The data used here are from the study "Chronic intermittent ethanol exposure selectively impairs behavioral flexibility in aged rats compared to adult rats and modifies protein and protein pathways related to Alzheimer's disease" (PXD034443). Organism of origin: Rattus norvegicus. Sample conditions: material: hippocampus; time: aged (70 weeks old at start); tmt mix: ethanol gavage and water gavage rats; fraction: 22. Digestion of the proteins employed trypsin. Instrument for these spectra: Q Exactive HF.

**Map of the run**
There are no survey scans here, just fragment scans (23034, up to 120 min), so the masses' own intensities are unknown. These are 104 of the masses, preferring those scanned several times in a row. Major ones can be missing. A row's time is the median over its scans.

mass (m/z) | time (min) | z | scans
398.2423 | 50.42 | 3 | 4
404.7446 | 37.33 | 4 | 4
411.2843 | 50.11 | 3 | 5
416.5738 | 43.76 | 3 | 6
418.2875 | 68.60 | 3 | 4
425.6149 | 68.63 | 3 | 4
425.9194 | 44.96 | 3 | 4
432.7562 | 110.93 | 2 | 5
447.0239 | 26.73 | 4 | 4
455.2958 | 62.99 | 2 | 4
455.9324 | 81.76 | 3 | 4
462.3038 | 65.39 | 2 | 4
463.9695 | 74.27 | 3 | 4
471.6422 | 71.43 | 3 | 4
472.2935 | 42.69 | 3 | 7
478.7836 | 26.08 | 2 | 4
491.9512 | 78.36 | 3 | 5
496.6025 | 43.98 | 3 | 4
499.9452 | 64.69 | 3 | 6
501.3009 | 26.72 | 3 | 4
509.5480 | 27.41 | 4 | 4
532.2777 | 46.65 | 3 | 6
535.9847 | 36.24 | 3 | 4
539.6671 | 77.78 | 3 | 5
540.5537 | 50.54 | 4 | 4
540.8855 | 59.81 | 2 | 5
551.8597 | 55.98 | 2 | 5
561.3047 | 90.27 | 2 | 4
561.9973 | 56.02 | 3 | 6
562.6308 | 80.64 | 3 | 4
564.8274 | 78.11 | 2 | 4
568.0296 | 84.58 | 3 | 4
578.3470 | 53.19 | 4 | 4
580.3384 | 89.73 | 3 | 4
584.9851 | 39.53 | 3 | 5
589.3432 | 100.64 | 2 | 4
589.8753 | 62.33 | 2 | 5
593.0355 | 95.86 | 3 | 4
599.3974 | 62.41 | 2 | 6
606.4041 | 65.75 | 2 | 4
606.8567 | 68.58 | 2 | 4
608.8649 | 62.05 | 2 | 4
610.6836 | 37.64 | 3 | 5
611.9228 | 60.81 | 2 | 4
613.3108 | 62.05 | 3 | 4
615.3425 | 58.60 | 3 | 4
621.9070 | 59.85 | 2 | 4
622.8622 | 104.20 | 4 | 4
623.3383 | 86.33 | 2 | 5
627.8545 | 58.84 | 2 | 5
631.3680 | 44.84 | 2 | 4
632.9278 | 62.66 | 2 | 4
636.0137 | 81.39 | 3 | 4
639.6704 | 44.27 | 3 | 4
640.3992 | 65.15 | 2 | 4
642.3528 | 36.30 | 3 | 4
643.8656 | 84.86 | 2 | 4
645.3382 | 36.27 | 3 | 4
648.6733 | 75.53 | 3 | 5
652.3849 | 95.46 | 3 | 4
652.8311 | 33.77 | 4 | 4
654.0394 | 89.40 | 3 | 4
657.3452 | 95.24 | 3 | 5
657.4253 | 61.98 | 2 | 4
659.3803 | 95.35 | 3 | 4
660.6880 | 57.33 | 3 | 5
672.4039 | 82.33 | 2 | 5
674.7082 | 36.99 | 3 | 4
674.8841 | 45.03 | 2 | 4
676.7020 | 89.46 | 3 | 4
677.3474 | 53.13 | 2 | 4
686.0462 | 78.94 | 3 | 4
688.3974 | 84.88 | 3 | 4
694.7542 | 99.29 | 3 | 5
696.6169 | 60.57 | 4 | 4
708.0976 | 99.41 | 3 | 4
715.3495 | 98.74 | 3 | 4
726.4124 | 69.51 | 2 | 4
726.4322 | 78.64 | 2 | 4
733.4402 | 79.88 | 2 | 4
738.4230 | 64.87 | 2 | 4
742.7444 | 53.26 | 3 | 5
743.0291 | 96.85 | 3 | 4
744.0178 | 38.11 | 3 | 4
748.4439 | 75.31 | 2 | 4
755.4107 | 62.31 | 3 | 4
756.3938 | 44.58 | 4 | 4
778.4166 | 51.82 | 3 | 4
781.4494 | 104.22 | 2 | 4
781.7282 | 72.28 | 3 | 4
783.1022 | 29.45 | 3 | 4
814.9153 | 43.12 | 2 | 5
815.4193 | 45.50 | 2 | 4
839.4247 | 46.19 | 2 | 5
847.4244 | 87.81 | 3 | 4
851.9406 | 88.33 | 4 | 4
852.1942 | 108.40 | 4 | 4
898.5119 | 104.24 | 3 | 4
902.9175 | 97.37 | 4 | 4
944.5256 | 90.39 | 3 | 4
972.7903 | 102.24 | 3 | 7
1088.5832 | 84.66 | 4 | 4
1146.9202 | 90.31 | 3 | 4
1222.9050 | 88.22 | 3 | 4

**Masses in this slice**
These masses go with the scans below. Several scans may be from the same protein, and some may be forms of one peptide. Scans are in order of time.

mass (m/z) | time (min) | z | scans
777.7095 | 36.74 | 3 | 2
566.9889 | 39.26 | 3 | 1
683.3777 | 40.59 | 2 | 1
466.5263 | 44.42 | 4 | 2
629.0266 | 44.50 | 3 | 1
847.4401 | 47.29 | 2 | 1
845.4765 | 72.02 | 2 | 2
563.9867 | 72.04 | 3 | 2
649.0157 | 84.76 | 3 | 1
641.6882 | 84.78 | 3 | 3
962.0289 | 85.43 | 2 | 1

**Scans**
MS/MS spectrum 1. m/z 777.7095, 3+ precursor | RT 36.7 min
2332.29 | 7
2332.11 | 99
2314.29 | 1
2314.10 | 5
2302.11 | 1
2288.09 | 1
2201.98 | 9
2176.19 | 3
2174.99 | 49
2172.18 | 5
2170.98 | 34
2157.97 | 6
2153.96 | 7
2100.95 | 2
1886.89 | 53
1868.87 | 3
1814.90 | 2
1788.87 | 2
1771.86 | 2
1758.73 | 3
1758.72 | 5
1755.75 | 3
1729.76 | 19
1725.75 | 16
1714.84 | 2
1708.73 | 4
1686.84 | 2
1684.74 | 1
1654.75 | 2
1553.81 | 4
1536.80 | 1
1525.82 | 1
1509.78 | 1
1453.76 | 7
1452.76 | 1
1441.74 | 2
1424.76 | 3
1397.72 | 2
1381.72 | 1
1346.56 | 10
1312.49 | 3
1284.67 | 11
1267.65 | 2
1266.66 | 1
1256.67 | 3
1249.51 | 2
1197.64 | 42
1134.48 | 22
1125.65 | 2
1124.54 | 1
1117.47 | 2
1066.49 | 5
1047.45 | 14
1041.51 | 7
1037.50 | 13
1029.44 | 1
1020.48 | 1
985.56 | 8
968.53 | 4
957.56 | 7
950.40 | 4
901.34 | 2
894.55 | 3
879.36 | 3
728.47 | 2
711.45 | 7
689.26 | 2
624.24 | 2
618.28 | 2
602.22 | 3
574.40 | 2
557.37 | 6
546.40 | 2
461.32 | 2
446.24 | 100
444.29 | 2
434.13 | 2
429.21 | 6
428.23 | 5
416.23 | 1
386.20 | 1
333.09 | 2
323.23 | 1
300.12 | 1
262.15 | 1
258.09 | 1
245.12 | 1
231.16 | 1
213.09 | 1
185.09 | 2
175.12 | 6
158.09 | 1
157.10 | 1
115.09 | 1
Explained peaks: {"446.24": "y(4)", "1197.64": "b(8)", "1134.48": "y(11)", "1047.45": "y(10)", "1284.67": "b(9)", "1346.56": "y(13)", "985.56": "b(6)", "957.56": "a(6)", "711.45": "b(4)-NH3", "429.21": "y(4)-NH3", "557.37": "b(2)-NH3", "175.12": "y(1)", "428.23": "y(4)-H2O", "968.53": "b(6)-NH3", "950.40": "y(9)", "1553.81": "b(12)", "1256.67": "a(9)", "1424.76": "a(11)", "1868.87": "b(15)-NH3", "602.22": "int PATC[+57.0215]GD", "879.36": "y(8)", "728.47": "b(4)", "461.32": "b(1)", "618.28": "y(6)", "1267.65": "b(9)-NH3", "546.40": "a(2)", "1249.51": "y(12)", "574.40": "b(2)", "624.24": "int PGPC[+57.0215]PD", "434.13": "int TC[+57.0215]GD", "333.09": "int C[+57.0215]GD", "1381.72": "b(10)", "1266.66": "b(9)-H2O", "245.12": "y(2)-NH3", "231.16": "b(1)++", "262.15": "y(2)", "300.12": "int PDS", "1525.82": "a(12)", "1029.44": "y(10)-H2O", "158.09": "y(1)-NH3", "1452.76": "b(11)"}
Putative peptide: [+304.2071]-RLPGPC[+57.0215]PDSPATC[+57.0215]GDPSSR
Estimated confidence: secure
Source protein: Calcium-binding protein 1 (Cabp1, O88751)

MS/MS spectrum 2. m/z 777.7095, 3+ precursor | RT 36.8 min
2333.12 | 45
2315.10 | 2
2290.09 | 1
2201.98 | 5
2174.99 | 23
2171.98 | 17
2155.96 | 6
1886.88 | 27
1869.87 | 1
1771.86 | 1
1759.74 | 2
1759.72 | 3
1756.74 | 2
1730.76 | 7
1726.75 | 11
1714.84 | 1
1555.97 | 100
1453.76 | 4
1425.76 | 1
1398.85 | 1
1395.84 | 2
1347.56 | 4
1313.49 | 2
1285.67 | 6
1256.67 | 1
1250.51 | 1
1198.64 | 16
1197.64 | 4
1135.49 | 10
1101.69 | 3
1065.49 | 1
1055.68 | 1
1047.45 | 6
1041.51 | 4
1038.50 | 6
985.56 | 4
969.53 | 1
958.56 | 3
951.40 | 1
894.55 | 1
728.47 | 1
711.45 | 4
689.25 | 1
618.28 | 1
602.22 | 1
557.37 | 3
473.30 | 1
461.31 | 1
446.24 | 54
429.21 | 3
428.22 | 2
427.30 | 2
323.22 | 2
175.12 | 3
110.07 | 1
Same precursor as scan 1 and at about the same time. Shared peaks include scan 1's b(1), b(4), b(6), b(8), y(1), y(4), y(6) and y(10).
Explained peaks: {"446.24": "y(4)", "1047.45": "y(10)", "1197.64": "b(8)", "985.56": "b(6)", "711.45": "b(4)-NH3", "429.21": "y(4)-NH3", "557.37": "b(2)-NH3", "175.12": "y(1)", "428.22": "y(4)-H2O", "602.22": "int PATC[+57.0215]GD", "728.47": "b(4)", "618.28": "y(6)", "461.31": "b(1)"}
Putative peptide: [+304.2071]-RLPGPC[+57.0215]PDSPATC[+57.0215]GDPSSR
Estimated confidence: probable
Source protein: Calcium-binding protein 1 (Cabp1, O88751)

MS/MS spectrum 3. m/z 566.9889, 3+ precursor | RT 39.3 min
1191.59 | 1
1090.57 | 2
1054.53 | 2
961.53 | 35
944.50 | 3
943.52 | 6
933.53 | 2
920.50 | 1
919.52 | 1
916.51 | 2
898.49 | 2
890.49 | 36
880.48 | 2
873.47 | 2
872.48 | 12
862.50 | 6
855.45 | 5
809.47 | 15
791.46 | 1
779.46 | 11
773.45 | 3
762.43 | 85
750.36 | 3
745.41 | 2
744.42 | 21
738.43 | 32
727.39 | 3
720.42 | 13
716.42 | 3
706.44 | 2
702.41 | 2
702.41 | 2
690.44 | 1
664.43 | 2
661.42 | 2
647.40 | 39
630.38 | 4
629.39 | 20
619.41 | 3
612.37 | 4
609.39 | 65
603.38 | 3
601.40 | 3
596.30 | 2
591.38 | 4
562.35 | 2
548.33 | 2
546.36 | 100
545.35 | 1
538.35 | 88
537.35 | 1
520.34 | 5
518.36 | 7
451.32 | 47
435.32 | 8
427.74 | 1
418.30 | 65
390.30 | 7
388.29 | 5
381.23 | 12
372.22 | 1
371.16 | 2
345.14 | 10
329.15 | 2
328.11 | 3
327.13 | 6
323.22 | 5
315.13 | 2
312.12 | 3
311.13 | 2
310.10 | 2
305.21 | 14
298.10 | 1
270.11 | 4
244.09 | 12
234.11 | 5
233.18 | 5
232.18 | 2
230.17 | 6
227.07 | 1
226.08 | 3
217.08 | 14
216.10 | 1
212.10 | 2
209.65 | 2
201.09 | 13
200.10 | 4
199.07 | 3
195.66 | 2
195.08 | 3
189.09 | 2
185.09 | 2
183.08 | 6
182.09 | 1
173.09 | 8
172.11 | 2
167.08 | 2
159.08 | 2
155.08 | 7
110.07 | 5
Explained peaks: {"546.36": "b(2)", "538.35": "y(2)", "762.43": "b(4)", "609.39": "y(3)", "418.30": "b(1)", "451.32": "y(1)", "647.40": "b(3)", "890.49": "b(5)", "961.53": "b(6)", "738.43": "y(4)", "744.42": "b(4)-H2O", "629.39": "b(3)-H2O", "809.47": "y(5)", "217.08": "int TD", "305.21": "tag ion", "201.09": "int AE", "720.42": "y(4)-H2O", "872.48": "b(5)-H2O", "244.09": "int DQ", "345.14": "int QTD", "173.09": "int AE-CO", "390.30": "a(1)", "518.36": "a(2)", "943.52": "b(6)-H2O", "327.13": "int QTD-H2O", "183.08": "int AE-H2O", "862.50": "a(5)", "520.34": "y(2)-H2O", "591.38": "y(3)-H2O", "630.38": "b(3)-NH3", "200.10": "int QA", "944.50": "b(6)-NH3", "619.41": "a(3)", "199.07": "int TD-H2O", "172.11": "int QA-CO", "1090.57": "b(7)", "745.41": "b(4)-NH3", "329.15": "int QAE", "933.53": "a(6)", "159.08": "int AS", "189.09": "int TD-CO", "311.13": "int QAE-H2O", "873.47": "b(5)-NH3", "315.13": "int DQA", "791.46": "y(5)-H2O", "920.50": "y(6)-NH3", "919.52": "y(6)-H2O", "216.10": "int DQ-CO"}
Putative peptide: [+304.2071]-LQTDQAEASK[+304.2071]
Estimated confidence: secure
Source protein: Calcium-dependent secretion activator 1 (Cadps, Q62717)

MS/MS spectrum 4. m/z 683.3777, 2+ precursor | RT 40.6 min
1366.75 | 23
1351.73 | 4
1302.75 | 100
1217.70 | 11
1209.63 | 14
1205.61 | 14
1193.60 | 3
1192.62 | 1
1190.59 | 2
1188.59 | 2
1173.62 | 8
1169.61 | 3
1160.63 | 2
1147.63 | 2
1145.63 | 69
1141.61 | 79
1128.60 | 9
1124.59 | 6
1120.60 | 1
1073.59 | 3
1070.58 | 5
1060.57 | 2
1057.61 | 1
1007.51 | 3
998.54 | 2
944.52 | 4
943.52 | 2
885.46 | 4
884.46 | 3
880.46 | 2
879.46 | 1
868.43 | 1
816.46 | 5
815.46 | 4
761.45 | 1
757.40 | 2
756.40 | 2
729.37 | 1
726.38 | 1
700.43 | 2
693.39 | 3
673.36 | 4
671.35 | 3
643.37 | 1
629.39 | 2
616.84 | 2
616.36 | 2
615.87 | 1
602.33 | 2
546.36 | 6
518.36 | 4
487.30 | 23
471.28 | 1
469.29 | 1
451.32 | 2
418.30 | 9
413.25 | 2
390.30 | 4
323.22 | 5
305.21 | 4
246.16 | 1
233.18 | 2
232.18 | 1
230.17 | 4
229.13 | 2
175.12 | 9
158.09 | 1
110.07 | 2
Explained peaks: {"487.30": "y(4)", "175.12": "y(1)", "418.30": "b(1)", "1173.62": "b(8)-H2O", "546.36": "b(2)", "673.36": "y(6)", "305.21": "tag ion", "815.46": "b(5)-CH4SO", "390.30": "a(1)", "518.36": "a(2)", "693.39": "b(3)", "1007.51": "b(6)", "884.46": "y(8)-CH4SO", "629.39": "b(3)-CH4SO", "943.52": "b(6)-CH4SO", "700.43": "b(4)-CH4SO", "756.40": "y(7)-CH4SO", "229.13": "y(2)-NH3", "602.33": "y(5)", "158.09": "y(1)-NH3", "879.46": "b(5)", "246.16": "y(2)", "1120.60": "b(7)", "469.29": "y(4)-H2O"}
Putative peptide: [+304.2071]-LQM[+15.9949]ADQIAR
Estimated confidence: secure
Source protein: Calcium-dependent secretion activator 1 (Cadps, Q62717)

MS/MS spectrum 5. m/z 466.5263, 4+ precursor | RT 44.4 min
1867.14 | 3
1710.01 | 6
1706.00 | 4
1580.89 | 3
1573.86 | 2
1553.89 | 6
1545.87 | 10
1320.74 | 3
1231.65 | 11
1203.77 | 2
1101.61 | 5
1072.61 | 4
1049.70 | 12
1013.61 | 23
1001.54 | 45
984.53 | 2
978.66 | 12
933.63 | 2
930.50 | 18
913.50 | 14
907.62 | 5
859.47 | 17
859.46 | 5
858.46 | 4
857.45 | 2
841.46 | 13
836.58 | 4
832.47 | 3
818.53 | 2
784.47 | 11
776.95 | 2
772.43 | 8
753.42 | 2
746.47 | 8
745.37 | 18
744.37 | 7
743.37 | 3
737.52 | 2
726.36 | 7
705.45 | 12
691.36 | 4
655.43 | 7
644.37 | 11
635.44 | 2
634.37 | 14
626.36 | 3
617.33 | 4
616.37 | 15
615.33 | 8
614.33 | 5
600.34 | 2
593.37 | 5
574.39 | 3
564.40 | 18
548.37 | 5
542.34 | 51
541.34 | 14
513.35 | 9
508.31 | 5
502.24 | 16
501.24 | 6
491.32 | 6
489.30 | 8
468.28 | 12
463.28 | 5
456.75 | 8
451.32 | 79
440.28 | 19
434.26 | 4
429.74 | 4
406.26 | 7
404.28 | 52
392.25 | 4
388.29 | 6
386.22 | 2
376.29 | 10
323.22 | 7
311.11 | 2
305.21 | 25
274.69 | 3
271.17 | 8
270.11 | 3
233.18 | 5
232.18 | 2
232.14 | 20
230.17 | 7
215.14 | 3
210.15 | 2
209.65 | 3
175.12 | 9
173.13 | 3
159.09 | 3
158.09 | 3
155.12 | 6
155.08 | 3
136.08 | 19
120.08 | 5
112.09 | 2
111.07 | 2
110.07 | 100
Explained peaks: {"110.07": "H immonium", "451.32": "y(1)", "305.21": "tag ion", "564.40": "y(2)", "634.37": "b(3)", "746.47": "y(4)-H2O", "406.26": "a(1)", "434.26": "b(1)", "429.74": "b(5)++", "858.46": "b(5)", "635.44": "y(3)", "386.22": "b(4)++", "753.42": "b(4)-H2O"}
Putative peptide: [+304.2071]-EVTHSAAVEALK[+304.2071]
Estimated confidence: secure
Source protein: Disks large homolog 4 (Dlg4, P31016)

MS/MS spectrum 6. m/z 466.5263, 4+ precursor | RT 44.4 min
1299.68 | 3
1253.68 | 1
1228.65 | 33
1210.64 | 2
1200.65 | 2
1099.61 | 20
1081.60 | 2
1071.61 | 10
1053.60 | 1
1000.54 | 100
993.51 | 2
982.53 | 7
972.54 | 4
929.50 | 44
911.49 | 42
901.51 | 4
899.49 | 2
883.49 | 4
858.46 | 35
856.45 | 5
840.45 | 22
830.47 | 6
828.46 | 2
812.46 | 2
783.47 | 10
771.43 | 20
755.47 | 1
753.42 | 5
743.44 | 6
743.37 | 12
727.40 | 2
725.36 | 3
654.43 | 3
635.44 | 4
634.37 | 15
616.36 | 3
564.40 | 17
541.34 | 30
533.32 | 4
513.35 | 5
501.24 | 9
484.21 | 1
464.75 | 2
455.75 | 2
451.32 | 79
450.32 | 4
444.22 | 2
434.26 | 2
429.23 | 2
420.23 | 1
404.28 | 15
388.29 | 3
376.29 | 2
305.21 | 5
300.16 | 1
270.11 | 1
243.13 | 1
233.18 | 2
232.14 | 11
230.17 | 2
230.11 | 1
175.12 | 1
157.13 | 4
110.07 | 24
Same precursor as scan 5 and at about the same time. Shared peaks include that scan's b(1), b(3), b(5), y(1), y(2) and y(3).
Explained peaks: {"1000.54": "b(7)", "451.32": "y(1)", "929.50": "b(6)", "911.49": "b(6)-H2O", "858.46": "b(5)", "1228.65": "b(9)", "110.07": "H immonium", "840.45": "b(5)-H2O", "771.43": "b(4)", "1099.61": "b(8)", "564.40": "y(2)", "634.37": "b(3)", "1071.61": "a(8)", "982.53": "b(7)-H2O", "830.47": "a(5)", "743.44": "a(4)", "305.21": "tag ion", "753.42": "b(4)-H2O", "972.54": "a(7)", "635.44": "y(3)", "533.32": "b(2)", "616.36": "b(3)-H2O", "1299.68": "b(10)", "1200.65": "a(9)", "434.26": "b(1)", "1210.64": "b(9)-H2O", "1081.60": "b(8)-H2O", "230.11": "int SAA", "300.16": "int AVE"}
Putative peptide: [+304.2071]-EVTHSAAVEALK[+304.2071]
Estimated confidence: secure
Source protein: Disks large homolog 4 (Dlg4, P31016)
Probably mixed in: [+304.2071]-VHIEIGPDGR/3 at m/z 466.27, with y(1) 175.12, y(2) 232.14, y(4) 444.22, y(5) 501.24, b(2) 541.34, b(3) 654.43, y(7) 743.37, b(4) 783.47, y(8) 856.45, y(9) 993.51

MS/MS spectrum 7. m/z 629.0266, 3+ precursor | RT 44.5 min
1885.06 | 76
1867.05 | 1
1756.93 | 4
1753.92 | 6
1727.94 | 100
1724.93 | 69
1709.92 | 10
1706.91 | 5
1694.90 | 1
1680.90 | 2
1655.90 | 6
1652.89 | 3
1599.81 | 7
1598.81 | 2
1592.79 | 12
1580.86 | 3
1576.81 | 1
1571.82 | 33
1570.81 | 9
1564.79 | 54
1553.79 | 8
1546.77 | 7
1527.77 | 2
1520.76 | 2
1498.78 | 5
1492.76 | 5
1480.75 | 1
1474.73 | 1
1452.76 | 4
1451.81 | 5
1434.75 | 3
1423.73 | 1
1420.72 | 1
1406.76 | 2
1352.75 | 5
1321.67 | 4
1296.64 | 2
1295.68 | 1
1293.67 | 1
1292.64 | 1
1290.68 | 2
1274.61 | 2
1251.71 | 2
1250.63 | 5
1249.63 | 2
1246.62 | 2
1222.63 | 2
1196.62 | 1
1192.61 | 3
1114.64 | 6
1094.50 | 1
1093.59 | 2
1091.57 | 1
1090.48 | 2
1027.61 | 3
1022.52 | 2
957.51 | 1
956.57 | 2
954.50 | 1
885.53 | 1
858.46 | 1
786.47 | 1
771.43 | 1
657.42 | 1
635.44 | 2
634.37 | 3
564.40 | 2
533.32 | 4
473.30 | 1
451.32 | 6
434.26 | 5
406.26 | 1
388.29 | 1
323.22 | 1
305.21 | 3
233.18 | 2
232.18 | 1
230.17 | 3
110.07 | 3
Explained peaks: {"1885.06": "prec", "1114.64": "y(8)", "451.32": "y(1)", "1352.75": "y(10)", "434.26": "b(1)", "1250.63": "b(9)", "1451.81": "y(11)", "1321.67": "b(10)", "533.32": "b(2)", "110.07": "H immonium", "1434.75": "b(11)", "1027.61": "y(7)", "634.37": "b(3)", "305.21": "tag ion", "1406.76": "a(11)", "1222.63": "a(9)", "635.44": "y(3)", "564.40": "y(2)", "956.57": "y(6)", "786.47": "y(4)", "771.43": "b(4)", "885.53": "y(5)", "406.26": "a(1)", "1293.67": "a(10)", "858.46": "b(5)"}
Putative peptide: [+304.2071]-EVTHSAAVEALK[+304.2071] with a sodium ion in place of a proton (+21.982 Da) (unlocalised)
Estimated confidence: uncertain
Source protein: Disks large homolog 4 (Dlg4, P31016), if the peptide is right

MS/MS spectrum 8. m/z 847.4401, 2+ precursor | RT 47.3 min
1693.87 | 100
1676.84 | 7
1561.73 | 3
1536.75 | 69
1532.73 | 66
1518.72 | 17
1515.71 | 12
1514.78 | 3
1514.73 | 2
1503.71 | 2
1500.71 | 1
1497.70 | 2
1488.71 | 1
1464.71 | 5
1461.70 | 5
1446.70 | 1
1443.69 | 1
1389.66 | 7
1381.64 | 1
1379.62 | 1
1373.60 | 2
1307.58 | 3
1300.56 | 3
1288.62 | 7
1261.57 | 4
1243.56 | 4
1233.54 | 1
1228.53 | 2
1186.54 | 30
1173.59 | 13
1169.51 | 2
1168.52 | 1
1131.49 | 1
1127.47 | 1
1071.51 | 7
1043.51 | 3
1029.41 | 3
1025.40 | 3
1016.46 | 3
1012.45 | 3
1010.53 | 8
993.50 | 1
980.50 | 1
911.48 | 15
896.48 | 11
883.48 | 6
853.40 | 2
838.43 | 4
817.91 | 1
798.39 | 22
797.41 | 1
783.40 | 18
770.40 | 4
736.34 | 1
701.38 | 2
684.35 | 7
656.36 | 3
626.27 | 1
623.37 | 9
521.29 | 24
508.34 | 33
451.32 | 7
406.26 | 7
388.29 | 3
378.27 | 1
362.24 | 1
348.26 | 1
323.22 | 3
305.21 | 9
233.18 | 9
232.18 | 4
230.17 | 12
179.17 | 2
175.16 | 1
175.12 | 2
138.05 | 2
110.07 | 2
Explained peaks: {"1693.87": "prec", "508.34": "y(2)", "1186.54": "b(7)", "521.29": "b(2)", "798.39": "b(4)", "783.40": "y(4)", "911.48": "b(5)", "1173.59": "y(7)", "896.48": "y(5)", "305.21": "tag ion", "623.37": "y(3)", "1010.53": "y(6)", "684.35": "b(3)", "406.26": "b(1)", "1288.62": "y(8)", "1071.51": "b(6)", "451.32": "y(1)", "883.48": "a(5)", "838.43": "prec-H2O++", "770.40": "a(4)", "1243.56": "b(8)", "1043.51": "a(6)", "656.36": "a(3)", "1169.51": "b(7)-NH3", "993.50": "y(6)-NH3", "378.27": "a(1)", "1168.52": "b(7)-H2O"}
Putative peptide: [+304.2071]-TDYNLC[+57.0215]N[+0.9840]GK[+304.2071]
Estimated confidence: secure
Source protein: Calcium-dependent secretion activator 1 (Cadps, Q62717)

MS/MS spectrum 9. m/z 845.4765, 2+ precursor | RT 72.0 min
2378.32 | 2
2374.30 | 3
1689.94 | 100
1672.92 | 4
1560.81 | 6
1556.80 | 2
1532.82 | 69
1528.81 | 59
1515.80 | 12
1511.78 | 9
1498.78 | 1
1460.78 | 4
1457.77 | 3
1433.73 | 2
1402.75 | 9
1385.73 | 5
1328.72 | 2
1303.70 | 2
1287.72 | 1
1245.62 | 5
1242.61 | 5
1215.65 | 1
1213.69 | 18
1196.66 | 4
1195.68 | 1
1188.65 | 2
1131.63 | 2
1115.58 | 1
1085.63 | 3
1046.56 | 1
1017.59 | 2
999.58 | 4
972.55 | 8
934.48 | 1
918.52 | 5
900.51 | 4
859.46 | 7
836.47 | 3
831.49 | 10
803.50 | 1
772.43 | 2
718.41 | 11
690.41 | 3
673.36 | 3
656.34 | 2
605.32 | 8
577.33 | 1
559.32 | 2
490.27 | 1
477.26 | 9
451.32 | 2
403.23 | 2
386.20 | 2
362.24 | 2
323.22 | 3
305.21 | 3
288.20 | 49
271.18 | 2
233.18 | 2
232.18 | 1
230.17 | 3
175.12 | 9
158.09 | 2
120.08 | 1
Explained peaks: {"1689.94": "prec", "288.20": "y(2)", "1213.69": "y(11)", "718.41": "b(4)", "831.49": "b(5)", "477.26": "b(2)", "1402.75": "b(11)", "175.12": "y(1)", "605.32": "b(3)", "972.55": "y(9)", "859.46": "y(8)", "918.52": "b(6)", "1385.73": "b(11)-NH3", "900.51": "b(6)-H2O", "1196.66": "y(11)-NH3", "999.58": "b(7)-H2O", "673.36": "y(6)", "1085.63": "y(10)", "690.41": "a(4)", "836.47": "prec-H2O++", "305.21": "tag ion", "1328.72": "y(12)", "1017.59": "b(7)", "271.18": "y(2)-NH3", "656.34": "y(6)-NH3", "559.32": "y(5)", "1131.63": "b(8)", "772.43": "y(7)", "1188.65": "b(9)", "158.09": "y(1)-NH3", "403.23": "y(3)", "362.24": "b(1)", "386.20": "y(3)-NH3", "1195.68": "y(11)-H2O", "577.33": "a(3)", "1287.72": "b(10)", "803.50": "a(5)"}
Putative peptide: [+304.2071]-GDQILSVNGVDLR
Estimated confidence: secure
Source protein: Disks large homolog 4 (Dlg4, P31016)

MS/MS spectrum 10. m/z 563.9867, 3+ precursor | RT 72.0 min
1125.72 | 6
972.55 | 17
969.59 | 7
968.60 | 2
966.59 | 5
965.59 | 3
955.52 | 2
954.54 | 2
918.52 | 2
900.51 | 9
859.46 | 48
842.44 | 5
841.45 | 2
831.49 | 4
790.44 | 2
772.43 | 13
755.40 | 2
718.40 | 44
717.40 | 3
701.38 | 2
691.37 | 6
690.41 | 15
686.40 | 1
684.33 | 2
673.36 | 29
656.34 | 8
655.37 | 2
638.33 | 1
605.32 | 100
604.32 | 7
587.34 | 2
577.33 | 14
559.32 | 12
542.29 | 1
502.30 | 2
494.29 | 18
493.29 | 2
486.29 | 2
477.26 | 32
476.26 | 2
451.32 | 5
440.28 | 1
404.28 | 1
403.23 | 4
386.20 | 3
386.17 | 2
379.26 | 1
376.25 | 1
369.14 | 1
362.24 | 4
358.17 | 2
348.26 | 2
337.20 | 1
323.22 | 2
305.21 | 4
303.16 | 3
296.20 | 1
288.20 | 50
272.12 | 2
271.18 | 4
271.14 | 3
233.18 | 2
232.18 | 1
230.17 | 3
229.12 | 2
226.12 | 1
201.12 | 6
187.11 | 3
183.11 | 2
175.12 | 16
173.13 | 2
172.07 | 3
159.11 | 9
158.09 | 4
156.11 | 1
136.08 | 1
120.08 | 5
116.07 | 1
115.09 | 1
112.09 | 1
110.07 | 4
The same neutral mass as scan 9, in a different charge state and at about the same time. The peaks in common include that scan's y(1), y(2), y(3), y(5), y(6), y(7), y(8) and y(9).
Explained peaks: {"605.32": "b(3)", "288.20": "y(2)", "859.46": "y(8)", "718.40": "b(4)", "477.26": "b(2)", "673.36": "y(6)", "972.55": "y(9)", "175.12": "y(1)", "690.41": "a(4)", "577.33": "a(3)", "772.43": "y(7)", "559.32": "y(5)", "900.51": "b(6)-H2O", "159.11": "int SV-CO", "656.34": "y(6)-NH3", "201.12": "int LS", "842.44": "y(8)-NH3", "831.49": "b(5)", "403.23": "y(3)", "305.21": "tag ion", "362.24": "b(1)", "158.09": "y(1)-NH3", "271.18": "y(2)-NH3", "386.20": "y(3)-NH3", "172.07": "int NG", "271.14": "int VNG", "187.11": "int SV", "955.52": "y(9)-NH3", "954.54": "y(9)-H2O", "502.30": "y(4)", "386.17": "int NGVD", "272.12": "int GVD", "701.38": "b(4)-NH3", "918.52": "b(6)", "755.40": "y(7)-NH3", "841.45": "y(8)-H2O", "173.13": "int LS-CO", "358.17": "int SVNG", "229.12": "int DL", "183.11": "int LS-H2O", "112.09": "R-NH3 immonium", "542.29": "y(5)-NH3"}
Putative peptide: [+304.2071]-GDQILSVNGVDLR
Estimated confidence: secure
Source protein: Disks large homolog 4 (Dlg4, P31016)

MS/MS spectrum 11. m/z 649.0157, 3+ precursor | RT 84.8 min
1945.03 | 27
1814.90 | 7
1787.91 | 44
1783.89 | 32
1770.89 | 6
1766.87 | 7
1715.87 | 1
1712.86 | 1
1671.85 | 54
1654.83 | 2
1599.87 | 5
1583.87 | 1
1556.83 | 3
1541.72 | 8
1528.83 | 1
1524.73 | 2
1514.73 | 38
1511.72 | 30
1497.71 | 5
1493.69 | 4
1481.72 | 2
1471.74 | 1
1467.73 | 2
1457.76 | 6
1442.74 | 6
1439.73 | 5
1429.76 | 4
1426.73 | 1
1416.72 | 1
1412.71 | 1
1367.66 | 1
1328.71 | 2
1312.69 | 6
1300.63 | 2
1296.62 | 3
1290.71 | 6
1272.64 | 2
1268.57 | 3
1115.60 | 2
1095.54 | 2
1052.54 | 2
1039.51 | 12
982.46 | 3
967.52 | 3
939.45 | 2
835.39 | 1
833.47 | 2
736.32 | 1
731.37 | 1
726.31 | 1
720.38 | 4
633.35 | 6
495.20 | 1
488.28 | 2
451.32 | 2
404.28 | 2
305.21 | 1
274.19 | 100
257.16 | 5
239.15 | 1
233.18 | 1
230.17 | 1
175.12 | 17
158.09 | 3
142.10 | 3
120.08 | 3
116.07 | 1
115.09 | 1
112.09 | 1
Explained peaks: none
Putative peptide: not identified

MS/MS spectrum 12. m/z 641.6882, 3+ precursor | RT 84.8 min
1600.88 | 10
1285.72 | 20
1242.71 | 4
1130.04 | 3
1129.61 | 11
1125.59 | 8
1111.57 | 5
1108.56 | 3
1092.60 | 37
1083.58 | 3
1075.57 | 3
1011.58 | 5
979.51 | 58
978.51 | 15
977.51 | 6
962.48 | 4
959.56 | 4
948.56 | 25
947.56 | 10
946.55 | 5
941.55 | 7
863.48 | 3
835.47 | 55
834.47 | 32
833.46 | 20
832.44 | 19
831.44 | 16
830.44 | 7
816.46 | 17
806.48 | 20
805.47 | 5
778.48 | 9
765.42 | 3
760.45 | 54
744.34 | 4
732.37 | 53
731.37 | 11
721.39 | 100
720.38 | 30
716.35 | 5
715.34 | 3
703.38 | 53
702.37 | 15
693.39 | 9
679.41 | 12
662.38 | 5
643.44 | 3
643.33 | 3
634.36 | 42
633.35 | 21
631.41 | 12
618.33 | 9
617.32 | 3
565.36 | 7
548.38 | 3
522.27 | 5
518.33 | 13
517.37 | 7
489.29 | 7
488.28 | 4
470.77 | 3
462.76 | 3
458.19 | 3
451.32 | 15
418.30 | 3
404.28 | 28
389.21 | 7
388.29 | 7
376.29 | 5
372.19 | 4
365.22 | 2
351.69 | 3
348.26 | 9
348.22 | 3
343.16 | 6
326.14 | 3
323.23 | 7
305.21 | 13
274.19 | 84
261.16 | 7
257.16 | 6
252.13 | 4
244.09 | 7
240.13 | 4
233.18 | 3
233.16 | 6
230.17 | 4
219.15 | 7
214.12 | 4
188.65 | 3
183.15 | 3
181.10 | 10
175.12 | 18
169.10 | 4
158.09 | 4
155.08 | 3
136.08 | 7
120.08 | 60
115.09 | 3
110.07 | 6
Explained peaks: {"274.19": "y(2)", "120.08": "F immonium", "703.38": "y(12)++", "720.38": "b(4)", "404.28": "b(1)", "633.35": "b(3)", "833.46": "b(5)", "175.12": "y(1)", "702.37": "b(4)-H2O", "518.33": "b(2)", "305.21": "tag ion", "731.37": "y(6)", "389.21": "y(3)", "830.44": "y(7)", "343.16": "int VNE", "977.51": "y(8)", "257.16": "y(2)-NH3", "946.55": "b(6)", "376.29": "a(1)", "805.47": "a(5)", "158.09": "y(1)-NH3", "372.19": "y(3)-NH3", "488.28": "y(4)", "458.19": "int NEVD", "617.32": "y(5)"}
Putative peptide: [+304.2071]-VNDSILFVNEVDVR
Estimated confidence: secure
Source protein: Disks large homolog 4 (Dlg4, P31016)

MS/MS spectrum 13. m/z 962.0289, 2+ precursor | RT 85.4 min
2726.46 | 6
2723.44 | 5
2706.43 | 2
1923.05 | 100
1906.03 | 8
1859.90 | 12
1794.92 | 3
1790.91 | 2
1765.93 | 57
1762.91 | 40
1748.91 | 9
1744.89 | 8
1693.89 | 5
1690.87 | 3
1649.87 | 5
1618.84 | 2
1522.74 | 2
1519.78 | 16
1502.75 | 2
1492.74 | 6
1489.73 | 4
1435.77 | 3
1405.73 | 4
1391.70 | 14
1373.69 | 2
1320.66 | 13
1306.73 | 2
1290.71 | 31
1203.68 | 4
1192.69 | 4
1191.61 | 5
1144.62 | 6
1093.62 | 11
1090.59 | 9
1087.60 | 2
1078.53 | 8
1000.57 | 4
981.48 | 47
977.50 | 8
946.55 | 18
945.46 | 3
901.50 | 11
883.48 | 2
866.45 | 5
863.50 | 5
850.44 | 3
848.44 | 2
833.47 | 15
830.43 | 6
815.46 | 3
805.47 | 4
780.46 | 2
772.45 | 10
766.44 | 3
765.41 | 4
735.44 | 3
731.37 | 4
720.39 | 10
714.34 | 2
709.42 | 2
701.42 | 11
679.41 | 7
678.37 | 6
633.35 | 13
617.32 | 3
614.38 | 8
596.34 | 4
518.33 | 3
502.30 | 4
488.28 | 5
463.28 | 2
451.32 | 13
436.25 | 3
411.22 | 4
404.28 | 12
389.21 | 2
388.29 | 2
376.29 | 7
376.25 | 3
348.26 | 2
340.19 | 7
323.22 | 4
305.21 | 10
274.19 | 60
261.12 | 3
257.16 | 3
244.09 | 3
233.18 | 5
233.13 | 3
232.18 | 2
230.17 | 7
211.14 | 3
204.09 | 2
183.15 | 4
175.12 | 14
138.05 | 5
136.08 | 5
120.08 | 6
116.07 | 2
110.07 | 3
The same neutral mass as scan 12, in a different charge state. The peaks in common include scan 12's y(1), y(2), y(3), y(4), y(5), y(6), y(7) and y(8).
Explained peaks: {"1923.05": "prec", "274.19": "y(2)", "1290.71": "y(11)", "946.55": "b(6)", "1519.78": "y(13)", "833.47": "b(5)", "175.12": "y(1)", "633.35": "b(3)", "404.28": "b(1)", "1093.62": "b(7)", "305.21": "tag ion", "720.39": "b(4)", "1090.59": "y(9)", "977.50": "y(8)", "376.29": "a(1)", "830.43": "y(7)", "120.08": "F immonium", "1649.87": "b(12)", "488.28": "y(4)", "1192.69": "b(8)", "1405.73": "y(12)", "731.37": "y(6)", "805.47": "a(5)", "1203.68": "y(10)", "1435.77": "b(10)", "518.33": "b(2)", "617.32": "y(5)", "257.16": "y(2)-NH3", "815.46": "b(5)-H2O", "1502.75": "y(13)-NH3", "1306.73": "b(9)", "714.34": "y(6)-NH3", "389.21": "y(3)"}
Putative peptide: [+304.2071]-VNDSILFVNEVDVR
Estimated confidence: secure
Source protein: Disks large homolog 4 (Dlg4, P31016)

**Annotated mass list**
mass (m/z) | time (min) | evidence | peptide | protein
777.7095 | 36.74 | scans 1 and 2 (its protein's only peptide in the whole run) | [+304.2071]-RLPGPC[+57.0215]PDSPATC[+57.0215]GDPSSR | Cabp1 (rests on one peptide)
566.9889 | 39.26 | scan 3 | [+304.2071]-LQTDQAEASK[+304.2071] | Cadps
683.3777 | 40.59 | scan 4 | [+304.2071]-LQM[+15.9949]ADQIAR | Cadps
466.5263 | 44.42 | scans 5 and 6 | [+304.2071]-EVTHSAAVEALK[+304.2071] | Dlg4
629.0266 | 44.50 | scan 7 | [+304.2071]-EVTHSAAVEALK[+304.2071] plus a sodium ion in place of a proton (+21.982 Da), site not determined (only a guess) | Dlg4, if the peptide is right
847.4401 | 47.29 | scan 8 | [+304.2071]-TDYNLC[+57.0215]N[+0.9840]GK[+304.2071] | Cadps
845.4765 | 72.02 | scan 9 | [+304.2071]-GDQILSVNGVDLR | Dlg4
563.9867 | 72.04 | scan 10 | [+304.2071]-GDQILSVNGVDLR | Dlg4
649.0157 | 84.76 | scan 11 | unknown | -
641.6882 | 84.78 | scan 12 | [+304.2071]-VNDSILFVNEVDVR | Dlg4
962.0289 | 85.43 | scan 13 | [+304.2071]-VNDSILFVNEVDVR | Dlg4

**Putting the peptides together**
- Scans 3, 4 and 8: 3 peptides of Calcium-dependent secretion activator 1 (Cadps, Q62717). These scans cover residues 313-321, 429-438 and 945-953 of its 1289 residues.
- Scans 5, 6, 9, 10, 12 and 13: 3 peptides of Disks large homolog 4 (Dlg4, P31016). These scans cover residues 113-138 and 356-368 of its 724 residues. Scan 7 may belong here too.